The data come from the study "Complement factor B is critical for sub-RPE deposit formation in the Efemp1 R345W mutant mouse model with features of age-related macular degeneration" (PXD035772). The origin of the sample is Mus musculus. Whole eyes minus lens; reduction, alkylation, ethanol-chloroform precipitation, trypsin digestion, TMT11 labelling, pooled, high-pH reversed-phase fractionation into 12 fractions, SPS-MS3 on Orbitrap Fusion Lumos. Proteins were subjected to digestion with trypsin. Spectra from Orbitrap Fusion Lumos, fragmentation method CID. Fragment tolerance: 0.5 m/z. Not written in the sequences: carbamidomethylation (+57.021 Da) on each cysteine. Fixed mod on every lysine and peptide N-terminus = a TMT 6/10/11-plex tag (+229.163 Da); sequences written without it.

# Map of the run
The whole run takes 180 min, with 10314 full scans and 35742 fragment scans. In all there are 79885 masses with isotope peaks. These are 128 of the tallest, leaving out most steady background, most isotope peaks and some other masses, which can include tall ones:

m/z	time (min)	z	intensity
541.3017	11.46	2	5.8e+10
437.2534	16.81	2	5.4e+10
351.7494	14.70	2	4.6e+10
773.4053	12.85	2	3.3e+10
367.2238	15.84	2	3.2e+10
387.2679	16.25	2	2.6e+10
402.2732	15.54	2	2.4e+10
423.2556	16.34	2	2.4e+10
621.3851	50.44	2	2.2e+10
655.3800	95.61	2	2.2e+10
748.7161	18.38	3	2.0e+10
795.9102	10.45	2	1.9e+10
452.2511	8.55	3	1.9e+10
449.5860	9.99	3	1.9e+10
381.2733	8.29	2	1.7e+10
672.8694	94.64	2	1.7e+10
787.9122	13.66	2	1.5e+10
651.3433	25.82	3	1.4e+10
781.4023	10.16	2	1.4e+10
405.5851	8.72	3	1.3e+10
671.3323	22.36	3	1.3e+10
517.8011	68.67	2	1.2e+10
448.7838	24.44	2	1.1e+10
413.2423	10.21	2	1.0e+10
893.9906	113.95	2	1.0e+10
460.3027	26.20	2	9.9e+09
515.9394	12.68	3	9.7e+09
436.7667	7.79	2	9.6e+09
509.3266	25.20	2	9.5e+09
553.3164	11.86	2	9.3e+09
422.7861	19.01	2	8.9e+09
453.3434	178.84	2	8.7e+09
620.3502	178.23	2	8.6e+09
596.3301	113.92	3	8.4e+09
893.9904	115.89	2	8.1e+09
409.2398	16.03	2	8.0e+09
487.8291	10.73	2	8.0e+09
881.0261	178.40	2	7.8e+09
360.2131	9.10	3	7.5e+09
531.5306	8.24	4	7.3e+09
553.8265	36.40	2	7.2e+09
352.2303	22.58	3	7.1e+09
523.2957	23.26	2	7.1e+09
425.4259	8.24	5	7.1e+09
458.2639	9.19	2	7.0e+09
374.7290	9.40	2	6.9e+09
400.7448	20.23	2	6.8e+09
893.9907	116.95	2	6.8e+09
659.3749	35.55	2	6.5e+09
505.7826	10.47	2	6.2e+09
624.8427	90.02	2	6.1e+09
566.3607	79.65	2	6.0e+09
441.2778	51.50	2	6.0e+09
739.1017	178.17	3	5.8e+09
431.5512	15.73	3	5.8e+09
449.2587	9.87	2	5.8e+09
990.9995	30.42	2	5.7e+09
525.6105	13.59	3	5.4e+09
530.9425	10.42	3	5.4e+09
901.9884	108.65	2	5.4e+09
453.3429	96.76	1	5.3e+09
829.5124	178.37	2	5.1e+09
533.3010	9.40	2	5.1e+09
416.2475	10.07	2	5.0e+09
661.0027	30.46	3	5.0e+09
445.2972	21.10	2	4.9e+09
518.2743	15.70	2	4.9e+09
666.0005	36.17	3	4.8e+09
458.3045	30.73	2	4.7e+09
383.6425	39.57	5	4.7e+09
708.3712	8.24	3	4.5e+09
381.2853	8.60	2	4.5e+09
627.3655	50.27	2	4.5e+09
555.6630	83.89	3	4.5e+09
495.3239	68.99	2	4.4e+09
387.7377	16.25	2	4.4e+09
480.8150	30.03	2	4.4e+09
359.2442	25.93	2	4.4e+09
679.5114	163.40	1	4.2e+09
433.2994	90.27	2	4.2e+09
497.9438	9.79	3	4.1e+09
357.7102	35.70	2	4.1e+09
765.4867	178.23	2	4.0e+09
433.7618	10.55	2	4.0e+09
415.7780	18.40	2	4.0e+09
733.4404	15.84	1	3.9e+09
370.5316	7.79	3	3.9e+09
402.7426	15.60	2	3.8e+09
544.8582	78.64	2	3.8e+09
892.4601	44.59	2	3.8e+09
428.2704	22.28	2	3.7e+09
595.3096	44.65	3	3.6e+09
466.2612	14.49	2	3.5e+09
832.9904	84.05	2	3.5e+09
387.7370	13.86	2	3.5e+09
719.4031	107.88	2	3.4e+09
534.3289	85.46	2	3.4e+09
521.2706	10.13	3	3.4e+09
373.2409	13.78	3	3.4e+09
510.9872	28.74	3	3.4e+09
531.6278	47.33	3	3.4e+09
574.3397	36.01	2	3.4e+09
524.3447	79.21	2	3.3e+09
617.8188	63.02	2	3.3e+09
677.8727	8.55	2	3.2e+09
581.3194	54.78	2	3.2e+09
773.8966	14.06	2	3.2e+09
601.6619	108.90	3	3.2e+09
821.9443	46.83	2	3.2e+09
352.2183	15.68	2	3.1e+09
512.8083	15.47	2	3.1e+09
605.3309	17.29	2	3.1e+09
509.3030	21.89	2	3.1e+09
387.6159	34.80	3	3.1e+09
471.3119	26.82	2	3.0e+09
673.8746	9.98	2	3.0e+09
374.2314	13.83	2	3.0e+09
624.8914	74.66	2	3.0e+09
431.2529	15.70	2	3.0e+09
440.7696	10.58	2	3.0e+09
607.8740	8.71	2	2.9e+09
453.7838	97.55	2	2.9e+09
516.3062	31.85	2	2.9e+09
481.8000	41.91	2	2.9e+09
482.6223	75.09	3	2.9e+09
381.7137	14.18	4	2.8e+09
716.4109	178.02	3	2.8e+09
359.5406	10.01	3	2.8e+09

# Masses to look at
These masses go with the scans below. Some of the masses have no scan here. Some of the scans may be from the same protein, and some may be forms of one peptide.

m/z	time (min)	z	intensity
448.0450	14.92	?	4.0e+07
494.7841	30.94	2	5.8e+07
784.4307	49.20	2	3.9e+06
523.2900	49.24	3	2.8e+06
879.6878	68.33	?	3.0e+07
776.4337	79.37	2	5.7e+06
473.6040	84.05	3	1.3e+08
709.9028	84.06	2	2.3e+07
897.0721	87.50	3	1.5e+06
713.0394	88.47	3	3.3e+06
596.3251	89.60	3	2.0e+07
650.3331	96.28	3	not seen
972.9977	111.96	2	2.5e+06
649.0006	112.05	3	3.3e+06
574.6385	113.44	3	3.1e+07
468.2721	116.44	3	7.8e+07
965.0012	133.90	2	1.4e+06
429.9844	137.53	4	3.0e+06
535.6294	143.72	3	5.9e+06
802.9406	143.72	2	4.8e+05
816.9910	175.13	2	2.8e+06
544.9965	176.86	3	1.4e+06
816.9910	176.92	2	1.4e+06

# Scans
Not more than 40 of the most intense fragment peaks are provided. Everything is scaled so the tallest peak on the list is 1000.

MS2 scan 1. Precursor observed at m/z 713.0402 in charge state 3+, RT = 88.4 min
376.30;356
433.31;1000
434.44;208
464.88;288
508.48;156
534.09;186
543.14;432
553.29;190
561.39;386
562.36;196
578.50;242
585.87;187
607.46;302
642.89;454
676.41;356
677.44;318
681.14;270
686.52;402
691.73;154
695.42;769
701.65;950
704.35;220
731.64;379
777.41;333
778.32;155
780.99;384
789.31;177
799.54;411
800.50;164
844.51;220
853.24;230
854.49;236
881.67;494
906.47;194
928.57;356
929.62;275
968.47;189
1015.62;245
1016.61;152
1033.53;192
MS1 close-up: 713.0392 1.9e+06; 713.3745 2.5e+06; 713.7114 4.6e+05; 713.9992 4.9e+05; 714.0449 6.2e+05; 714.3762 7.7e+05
Peaks accounted for:
376.30  y1
433.31  y2
434.44  y2+i
508.48  b8(2+)
561.39  y3
607.46  b10-H2O(2+)
676.41  y4
681.14  b11(2+)
686.52  b5
731.64  b12(2+)
777.41  y5
778.32  y5+i
789.31  b13(2+)
799.54  b6
800.50  b6+i
853.24  b14(2+)
881.67  b15(2+)
906.47  y6
928.57  b7
1015.62  b8
1016.61  b8+i
Sequence: SGALQIESSEETDQGK
How sure: very strong
From: Receptor-type tyrosine-protein phosphatase S (Ptprs, B0V2N1)

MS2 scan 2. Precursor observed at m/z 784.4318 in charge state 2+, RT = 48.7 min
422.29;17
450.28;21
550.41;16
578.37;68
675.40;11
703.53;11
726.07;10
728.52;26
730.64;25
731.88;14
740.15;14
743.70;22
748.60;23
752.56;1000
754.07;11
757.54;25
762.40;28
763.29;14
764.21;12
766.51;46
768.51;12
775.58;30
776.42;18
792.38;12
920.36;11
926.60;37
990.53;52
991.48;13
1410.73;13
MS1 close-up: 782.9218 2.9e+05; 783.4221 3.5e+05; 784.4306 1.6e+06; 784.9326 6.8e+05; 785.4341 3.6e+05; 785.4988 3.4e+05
Peaks accounted for:
422.29  a2
450.28  b2
578.37  b3
675.40  b4
775.58  p-H2O(2+)
926.60  b7-H2O
990.53  y7
991.48  y7+i
Sequence: GYQPTPAM[Oxidation]TK
How sure: strong
From: Epidermal growth factor receptor kinase substrate 8-like protein 2 (Eps8l2, Q99K30)

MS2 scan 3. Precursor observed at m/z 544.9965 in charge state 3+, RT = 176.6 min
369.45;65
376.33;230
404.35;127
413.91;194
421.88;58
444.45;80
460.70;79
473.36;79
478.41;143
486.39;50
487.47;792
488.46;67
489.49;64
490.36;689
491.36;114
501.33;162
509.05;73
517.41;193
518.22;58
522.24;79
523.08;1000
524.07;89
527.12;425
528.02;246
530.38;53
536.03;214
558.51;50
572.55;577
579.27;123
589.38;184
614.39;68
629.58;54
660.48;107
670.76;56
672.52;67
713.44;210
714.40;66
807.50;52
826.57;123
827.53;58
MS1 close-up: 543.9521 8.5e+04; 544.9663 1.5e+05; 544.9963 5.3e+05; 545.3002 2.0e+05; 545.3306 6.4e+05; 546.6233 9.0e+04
Peaks accounted for:
376.33  y1
404.35  y5(2+)
413.91  b6(2+)
444.45  b2
473.36  y2-NH3
478.41  b7-H2O(2+)
487.47  b7(2+)
490.36  y2
491.36  y2+i
523.08  b8(2+)
572.55  b9(2+)
589.38  y3
614.39  b4
629.58  b10(2+)
660.48  y4
713.44  b5
714.40  b5+i
807.50  y5
826.57  b6
827.53  b6+i
Sequence: DVVAVIM[Oxidation]AVNK
How sure: very strong
From: Rod cGMP-specific 3',5'-cyclic phosphodiesterase subunit beta (Pde6b, P23440)

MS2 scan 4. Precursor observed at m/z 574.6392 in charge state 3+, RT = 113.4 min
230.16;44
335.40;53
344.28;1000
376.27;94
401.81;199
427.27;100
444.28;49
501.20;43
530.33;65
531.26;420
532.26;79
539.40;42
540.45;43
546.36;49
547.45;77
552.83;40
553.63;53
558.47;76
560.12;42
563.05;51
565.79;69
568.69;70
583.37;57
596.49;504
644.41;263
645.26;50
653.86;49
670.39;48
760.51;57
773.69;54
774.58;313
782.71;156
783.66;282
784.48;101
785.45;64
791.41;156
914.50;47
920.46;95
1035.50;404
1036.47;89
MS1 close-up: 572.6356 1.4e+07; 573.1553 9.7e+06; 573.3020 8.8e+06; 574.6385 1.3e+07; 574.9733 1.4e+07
Peaks accounted for:
335.40  y6-H2O(2+)
344.28  y6(2+)
401.81  y7(2+)
427.27  y3-NH3
444.28  y3
531.26  b3
532.26  b3+i
552.83  b8-H2O(2+)
583.37  y5-NH3
596.49  y10(2+)
644.41  b4
645.26  b4+i
653.86  y11(2+)
670.39  y6-NH3
774.58  b12(2+)
791.41  b5
914.50  y8-NH3
920.46  b6
1035.50  b7
1036.47  b7+i
Sequence: GEDLFEDSGVIRR
How sure: very strong
From: Peptidyl-prolyl cis-trans isomerase FKBP5 (Fkbp5, Q64378)

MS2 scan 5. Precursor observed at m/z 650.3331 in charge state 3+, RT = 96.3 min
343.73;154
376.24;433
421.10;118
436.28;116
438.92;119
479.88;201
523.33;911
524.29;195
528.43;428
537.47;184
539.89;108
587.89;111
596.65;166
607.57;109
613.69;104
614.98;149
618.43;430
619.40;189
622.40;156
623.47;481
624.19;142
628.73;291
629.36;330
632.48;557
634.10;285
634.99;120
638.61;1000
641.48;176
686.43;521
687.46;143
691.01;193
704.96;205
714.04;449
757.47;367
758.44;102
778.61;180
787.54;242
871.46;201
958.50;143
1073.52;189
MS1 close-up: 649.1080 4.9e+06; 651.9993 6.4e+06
Peaks accounted for:
343.73  y3(2+)
376.24  y1
436.28  b6(2+)
438.92  y4(2+)
479.88  b7(2+)
523.33  y2
524.29  y2+i
528.43  b3 or b8-H2O(2+)
537.47  b8(2+)
539.89  y6(2+)
587.89  y7-H2O(2+)
596.65  y7(2+)
623.47  b9-H2O(2+)
629.36  b4
632.48  b9(2+)
686.43  y3
687.46  y3+i
704.96  b10-H2O(2+)
714.04  b10(2+)
757.47  b5
758.44  b5+i
787.54  b11(2+)
871.46  b6
958.50  b7
1073.52  b8
Sequence: GLQTQNSDW[Trp->Kynurenin]YM[Oxidation]K
How sure: strong
From: Ras GTPase-activating-like protein IQGAP1 (Iqgap1, Q9JKF1)

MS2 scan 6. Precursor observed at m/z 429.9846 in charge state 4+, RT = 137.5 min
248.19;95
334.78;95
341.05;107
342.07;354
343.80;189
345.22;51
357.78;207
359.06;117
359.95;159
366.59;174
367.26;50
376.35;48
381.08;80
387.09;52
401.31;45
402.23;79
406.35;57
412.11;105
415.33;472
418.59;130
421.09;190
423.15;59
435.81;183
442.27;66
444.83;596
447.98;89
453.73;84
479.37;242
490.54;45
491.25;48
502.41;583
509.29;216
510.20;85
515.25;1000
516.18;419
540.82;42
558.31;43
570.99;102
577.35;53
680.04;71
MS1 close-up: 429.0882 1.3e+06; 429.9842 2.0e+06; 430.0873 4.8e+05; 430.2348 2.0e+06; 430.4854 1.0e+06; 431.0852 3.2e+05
Peaks accounted for: none
Sequence: not identified

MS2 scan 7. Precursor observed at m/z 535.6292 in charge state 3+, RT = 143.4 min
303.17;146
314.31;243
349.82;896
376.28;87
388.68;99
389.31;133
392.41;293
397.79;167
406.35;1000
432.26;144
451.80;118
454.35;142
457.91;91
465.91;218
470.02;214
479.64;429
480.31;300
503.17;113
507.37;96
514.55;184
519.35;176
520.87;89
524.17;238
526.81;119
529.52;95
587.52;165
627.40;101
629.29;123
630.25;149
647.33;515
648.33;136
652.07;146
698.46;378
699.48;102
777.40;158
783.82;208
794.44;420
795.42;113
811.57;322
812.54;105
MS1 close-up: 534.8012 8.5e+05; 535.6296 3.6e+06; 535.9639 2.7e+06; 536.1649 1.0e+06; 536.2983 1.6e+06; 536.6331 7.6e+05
Peaks accounted for:
303.17  y2
314.31  b3(2+)
349.82  b4(2+)
406.35  b5(2+)
432.26  y3
454.35  y7(2+)
479.64  b6(2+)
480.31  b2
587.52  b8(2+)
627.40  b3
647.33  y5
648.33  y5+i
652.07  b9(2+)
698.46  b4
699.48  b4+i
777.40  y6-NH3
794.44  y6
795.42  y6+i
811.57  b5
812.54  b5+i
Sequence: HIFALFNTEQR
How sure: very strong
From: Dynamin-1 (Dnm1, P39053)

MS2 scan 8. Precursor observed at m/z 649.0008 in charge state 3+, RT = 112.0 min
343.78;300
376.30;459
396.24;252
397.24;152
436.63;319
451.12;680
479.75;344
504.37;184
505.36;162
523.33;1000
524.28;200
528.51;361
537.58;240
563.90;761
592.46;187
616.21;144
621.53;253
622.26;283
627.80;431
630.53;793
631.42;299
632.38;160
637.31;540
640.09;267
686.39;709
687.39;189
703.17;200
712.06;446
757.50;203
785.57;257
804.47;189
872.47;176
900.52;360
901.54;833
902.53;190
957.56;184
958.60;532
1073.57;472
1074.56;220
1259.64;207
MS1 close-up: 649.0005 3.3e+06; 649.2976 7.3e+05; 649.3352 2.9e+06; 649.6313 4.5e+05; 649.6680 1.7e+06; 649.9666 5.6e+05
Against scan 5, this peptide measures about 4.00 Da lighter. Shared peaks include that scan's b5, b7, b7(2+), b8, y1, y2, y3 and y3(2+). Moved by the same mass, divided by the ion's charge: that scan's b9(2+) to 630.53, b10(2+) to 712.06, b11(2+) to 785.57.
Peaks accounted for:
343.78  y3(2+)
376.30  y1
436.63  b6(2+) or y4(2+)
479.75  b7(2+)
523.33  y2
524.28  y2+i
528.51  b8-H2O(2+) or b3
537.58  b8(2+) or y6(2+)
621.53  b9-H2O(2+)
630.53  b9(2+)
686.39  y3
687.39  y3+i
712.06  b10(2+)
757.50  b5
785.57  b11(2+)
872.47  y4
958.60  b7
1073.57  b8
1259.64  b9
Sequence: GLQTQNSDWYM[Oxidation]K
How sure: very strong
From: Ras GTPase-activating-like protein IQGAP1 (Iqgap1, Q9JKF1)

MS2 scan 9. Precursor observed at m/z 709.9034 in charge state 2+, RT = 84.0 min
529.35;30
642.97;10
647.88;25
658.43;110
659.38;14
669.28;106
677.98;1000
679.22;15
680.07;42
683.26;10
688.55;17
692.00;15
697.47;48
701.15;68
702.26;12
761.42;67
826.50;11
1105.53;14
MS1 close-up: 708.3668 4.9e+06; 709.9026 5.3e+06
Peaks accounted for:
529.35  y4
658.43  y5
659.38  y5+i
701.15  p-H2O(2+)
761.42  b4
Sequence: RLM[Oxidation]DELQLR
How sure: strong
From: Rod outer segment membrane protein 1 (Rom1, P32958)

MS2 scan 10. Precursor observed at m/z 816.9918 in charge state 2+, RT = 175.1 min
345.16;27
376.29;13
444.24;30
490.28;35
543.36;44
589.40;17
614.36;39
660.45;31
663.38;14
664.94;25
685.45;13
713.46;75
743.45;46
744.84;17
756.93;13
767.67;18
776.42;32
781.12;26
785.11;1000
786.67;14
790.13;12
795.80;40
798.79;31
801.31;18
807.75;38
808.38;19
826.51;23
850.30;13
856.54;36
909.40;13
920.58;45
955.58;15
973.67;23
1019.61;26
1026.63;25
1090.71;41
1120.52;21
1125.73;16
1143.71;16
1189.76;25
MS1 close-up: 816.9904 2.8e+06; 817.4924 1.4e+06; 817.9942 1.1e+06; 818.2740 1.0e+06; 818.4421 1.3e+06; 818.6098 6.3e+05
Same neutral mass as scan 3, in a different charge state. The peaks in common include that scan's b2, b4, b5, b6, y1, y2, y3 and y4.
Peaks accounted for:
345.16  b1
376.29  y1
444.24  b2
490.28  y2
543.36  b3
589.40  y3
614.36  b4
660.45  y4
713.46  b5
826.51  b6
920.58  y6
955.58  b7-H2O
973.67  b7
1019.61  y7
1026.63  b8-H2O
1090.71  y8
1143.71  b9
1189.76  y9
Sequence: DVVAVIM[Oxidation]AVNK
How sure: very strong
From: Rod cGMP-specific 3',5'-cyclic phosphodiesterase subunit beta (Pde6b, P23440)

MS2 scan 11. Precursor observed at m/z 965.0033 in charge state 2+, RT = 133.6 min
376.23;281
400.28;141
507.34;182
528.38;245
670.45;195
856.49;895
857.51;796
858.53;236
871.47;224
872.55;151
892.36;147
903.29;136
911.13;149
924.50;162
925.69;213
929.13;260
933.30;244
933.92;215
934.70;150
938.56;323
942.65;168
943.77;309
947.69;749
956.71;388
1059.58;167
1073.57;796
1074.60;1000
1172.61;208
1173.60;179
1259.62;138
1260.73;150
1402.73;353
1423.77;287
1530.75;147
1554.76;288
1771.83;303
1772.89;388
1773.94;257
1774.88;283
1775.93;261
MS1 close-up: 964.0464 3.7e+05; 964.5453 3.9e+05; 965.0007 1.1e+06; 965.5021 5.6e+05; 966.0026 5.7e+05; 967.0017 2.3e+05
Relative to scan 8, this peptide measures about 15.99 Da lighter. Recurring here: that scan's b8, b9 and y1. Shifted by that mass: that scan's y2 to 507.34, y3 to 670.45, y4 to 856.49.
Peaks accounted for:
376.23  y1
400.28  b2
507.34  y2
528.38  b3
670.45  y3
856.49  y4
871.47  b6
872.55  b6+i
1073.57  b8
1172.61  y7
1173.60  y7+i
1259.62  b9
Sequence: GLQTQNSDWYMK
How sure: very strong
From: Ras GTPase-activating-like protein IQGAP1 (Iqgap1, Q9JKF1)

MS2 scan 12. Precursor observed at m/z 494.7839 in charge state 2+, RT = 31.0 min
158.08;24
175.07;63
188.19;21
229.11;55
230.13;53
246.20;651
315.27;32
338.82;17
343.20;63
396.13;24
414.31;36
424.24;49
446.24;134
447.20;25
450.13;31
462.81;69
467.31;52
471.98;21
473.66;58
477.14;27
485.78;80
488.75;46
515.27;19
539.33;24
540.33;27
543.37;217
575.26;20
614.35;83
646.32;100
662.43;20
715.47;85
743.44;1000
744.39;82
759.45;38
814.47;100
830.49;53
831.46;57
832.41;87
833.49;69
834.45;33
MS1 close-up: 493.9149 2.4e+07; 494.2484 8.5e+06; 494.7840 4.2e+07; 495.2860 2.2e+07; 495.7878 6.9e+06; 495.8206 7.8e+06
Peaks accounted for:
158.08  y1-NH3
175.07  y1
229.11  y2-NH3
246.20  y2
315.27  a1
343.20  b1
414.31  b2
446.24  y4
447.20  y4+i
485.78  p-H2O(2+)
515.27  a3
543.37  b3
575.26  y5
614.35  b4
646.32  y6
715.47  a5
743.44  b5
744.39  b5+i
814.47  b6
Sequence: LAEAEAR
How sure: very strong
From: Latent-transforming growth factor beta-binding protein 2 (Ltbp2, O08999) (or a close relative)

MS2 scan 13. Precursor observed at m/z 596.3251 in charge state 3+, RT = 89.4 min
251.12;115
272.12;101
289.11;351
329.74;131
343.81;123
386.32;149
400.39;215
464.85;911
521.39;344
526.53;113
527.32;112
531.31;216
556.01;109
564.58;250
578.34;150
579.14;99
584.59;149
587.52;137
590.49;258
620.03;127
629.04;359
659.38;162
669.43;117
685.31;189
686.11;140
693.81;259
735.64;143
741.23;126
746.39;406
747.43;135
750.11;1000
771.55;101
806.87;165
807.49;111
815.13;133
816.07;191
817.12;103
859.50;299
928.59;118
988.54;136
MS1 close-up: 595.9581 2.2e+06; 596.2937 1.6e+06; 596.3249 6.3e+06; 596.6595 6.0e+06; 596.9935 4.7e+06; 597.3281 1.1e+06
Peaks accounted for:
251.12  b2(2+)
272.12  y2-NH3
289.11  y2
343.81  b4(2+)
386.32  b1
400.39  b5(2+)
464.85  b6(2+)
521.39  b7(2+)
531.31  y4
556.01  b8-H2O(2+)
590.49  p-H2O(3+)
620.03  b9-H2O(2+)
629.04  b9(2+)
659.38  y5
685.31  b10(2+)
746.39  y6
747.43  y6+i
750.11  b11(2+)
806.87  b12(2+)
859.50  y7
928.59  b6
988.54  y8
Sequence: RDNALELSQLENR
How sure: very strong
From: Angiopoietin-related protein 2 (Angptl2, Q9R045)

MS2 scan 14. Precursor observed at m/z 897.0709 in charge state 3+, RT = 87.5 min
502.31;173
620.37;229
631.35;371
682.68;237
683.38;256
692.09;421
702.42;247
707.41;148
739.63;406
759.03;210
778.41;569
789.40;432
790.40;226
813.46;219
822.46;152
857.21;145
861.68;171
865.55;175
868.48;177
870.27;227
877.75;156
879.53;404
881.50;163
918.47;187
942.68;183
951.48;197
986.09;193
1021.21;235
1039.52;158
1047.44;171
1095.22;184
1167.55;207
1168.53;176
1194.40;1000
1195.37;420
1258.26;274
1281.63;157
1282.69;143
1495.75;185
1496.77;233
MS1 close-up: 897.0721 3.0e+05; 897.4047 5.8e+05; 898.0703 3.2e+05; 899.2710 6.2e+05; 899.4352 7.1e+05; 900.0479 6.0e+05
Peaks accounted for:
502.31  y4
620.37  b3
631.35  y5
692.09  b10(2+)
702.42  y6
707.41  b4
739.63  b11-H2O(2+)
789.40  y7
790.40  y7+i
918.47  y8
1021.21  b16-H2O(2+)
1039.52  b7
1047.44  y9
1167.55  b8
1168.53  b8+i
1194.40  y10 or b19(2+)
1258.26  b20(2+)
1281.63  b9
1282.69  b9+i
1495.75  b11
Sequence: NLYSCGDQNTLM[Oxidation]EESAEQAQR
How sure: very strong
From: Dynamin-1 (Dnm1, P39053)

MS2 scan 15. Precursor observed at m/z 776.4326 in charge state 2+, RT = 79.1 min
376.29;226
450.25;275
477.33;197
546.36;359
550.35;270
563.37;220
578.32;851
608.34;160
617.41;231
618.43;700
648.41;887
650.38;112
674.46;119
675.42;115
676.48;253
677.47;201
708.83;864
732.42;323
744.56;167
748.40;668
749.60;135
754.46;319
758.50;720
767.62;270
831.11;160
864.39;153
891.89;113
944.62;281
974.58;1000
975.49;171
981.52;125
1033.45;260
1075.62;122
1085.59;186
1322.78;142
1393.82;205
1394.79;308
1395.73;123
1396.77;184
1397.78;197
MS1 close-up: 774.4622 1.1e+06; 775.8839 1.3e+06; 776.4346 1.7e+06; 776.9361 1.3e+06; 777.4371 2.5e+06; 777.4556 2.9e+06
Against scan 2, the neutral mass is about 16.00 Da lighter. Shared peaks include scan 2's b2, b3 and b4. Moved by the same mass: that scan's y7 to 974.58.
Peaks accounted for:
376.29  y1
450.25  b2
477.33  y2
550.35  a3
578.32  b3
608.34  y3
675.42  b4
767.62  p-H2O(2+)
944.62  b7
974.58  y7
975.49  y7+i
1075.62  b8
1085.59  y8-NH3
Sequence: GYQPTPAMTK
How sure: very strong
From: Epidermal growth factor receptor kinase substrate 8-like protein 2 (Eps8l2, Q99K30)

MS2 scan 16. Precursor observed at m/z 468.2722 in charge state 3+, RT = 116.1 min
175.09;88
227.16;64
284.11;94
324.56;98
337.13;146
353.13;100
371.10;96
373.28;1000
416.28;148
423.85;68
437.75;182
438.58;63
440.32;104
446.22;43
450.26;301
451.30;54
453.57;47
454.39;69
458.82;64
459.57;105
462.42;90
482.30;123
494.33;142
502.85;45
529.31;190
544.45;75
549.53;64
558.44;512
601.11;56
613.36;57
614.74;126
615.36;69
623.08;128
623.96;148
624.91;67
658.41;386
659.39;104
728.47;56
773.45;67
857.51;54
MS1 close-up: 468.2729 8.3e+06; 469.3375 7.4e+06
Peaks accounted for:
175.09  y1
373.28  b4(2+)
416.28  y3
437.75  b5(2+)
462.42  p-H2O(3+)
482.30  b2-NH3
494.33  b6(2+)
529.31  y4
558.44  b7(2+)
613.36  b3-NH3
614.74  b8(2+)
658.41  y5
659.39  y5+i
728.47  b4-NH3
773.45  y6
857.51  b5-NH3
Sequence: RLMDELQLR
How sure: very strong
From: Rod outer segment membrane protein 1 (Rom1, P32958)

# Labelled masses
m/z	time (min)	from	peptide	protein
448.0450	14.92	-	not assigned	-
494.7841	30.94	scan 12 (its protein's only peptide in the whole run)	LAEAEAR	Ltbp2 (or a close relative) (rests on one peptide)
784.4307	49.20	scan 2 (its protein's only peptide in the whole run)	GYQPTPAM[Oxidation]TK	Eps8l2 (rests on one peptide)
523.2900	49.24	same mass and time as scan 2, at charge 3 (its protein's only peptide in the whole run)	GYQPTPAM[Oxidation]TK	Eps8l2 (rests on one peptide)
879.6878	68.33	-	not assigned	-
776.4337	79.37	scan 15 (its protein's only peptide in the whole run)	GYQPTPAMTK	Eps8l2 (rests on one peptide)
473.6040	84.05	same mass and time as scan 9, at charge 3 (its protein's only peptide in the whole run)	RLM[Oxidation]DELQLR	Rom1 (rests on one peptide)
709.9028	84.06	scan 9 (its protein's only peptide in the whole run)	RLM[Oxidation]DELQLR	Rom1 (rests on one peptide)
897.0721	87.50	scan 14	NLYSCGDQNTLM[Oxidation]EESAEQAQR	Dnm1
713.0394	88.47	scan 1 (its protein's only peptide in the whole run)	SGALQIESSEETDQGK	Ptprs (rests on one peptide)
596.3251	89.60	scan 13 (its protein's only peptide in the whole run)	RDNALELSQLENR	Angptl2 (rests on one peptide)
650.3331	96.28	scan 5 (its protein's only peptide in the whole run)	GLQTQNSDW[Trp->Kynurenin]YM[Oxidation]K	Iqgap1 (rests on one peptide)
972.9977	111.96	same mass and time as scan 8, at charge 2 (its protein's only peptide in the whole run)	GLQTQNSDWYM[Oxidation]K	Iqgap1 (rests on one peptide)
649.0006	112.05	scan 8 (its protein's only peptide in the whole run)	GLQTQNSDWYM[Oxidation]K	Iqgap1 (rests on one peptide)
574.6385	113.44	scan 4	GEDLFEDSGVIRR	Fkbp5
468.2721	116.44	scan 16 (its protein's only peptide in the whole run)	RLMDELQLR	Rom1 (rests on one peptide)
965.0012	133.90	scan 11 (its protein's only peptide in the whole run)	GLQTQNSDWYMK	Iqgap1 (rests on one peptide)
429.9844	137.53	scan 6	not assigned	-
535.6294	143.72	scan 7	HIFALFNTEQR	Dnm1
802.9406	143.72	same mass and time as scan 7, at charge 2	HIFALFNTEQR	Dnm1
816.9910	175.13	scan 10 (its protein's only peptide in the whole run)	DVVAVIM[Oxidation]AVNK	Pde6b (rests on one peptide)
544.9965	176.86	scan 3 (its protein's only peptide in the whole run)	DVVAVIM[Oxidation]AVNK	Pde6b (rests on one peptide)
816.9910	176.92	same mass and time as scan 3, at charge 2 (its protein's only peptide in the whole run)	DVVAVIM[Oxidation]AVNK	Pde6b (rests on one peptide)

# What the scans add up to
- Scans 7 and 14: 2 peptides of Dynamin-1 (Dnm1, P39053). These scans cover residues 584-594 and 704-724 of its 867 residues.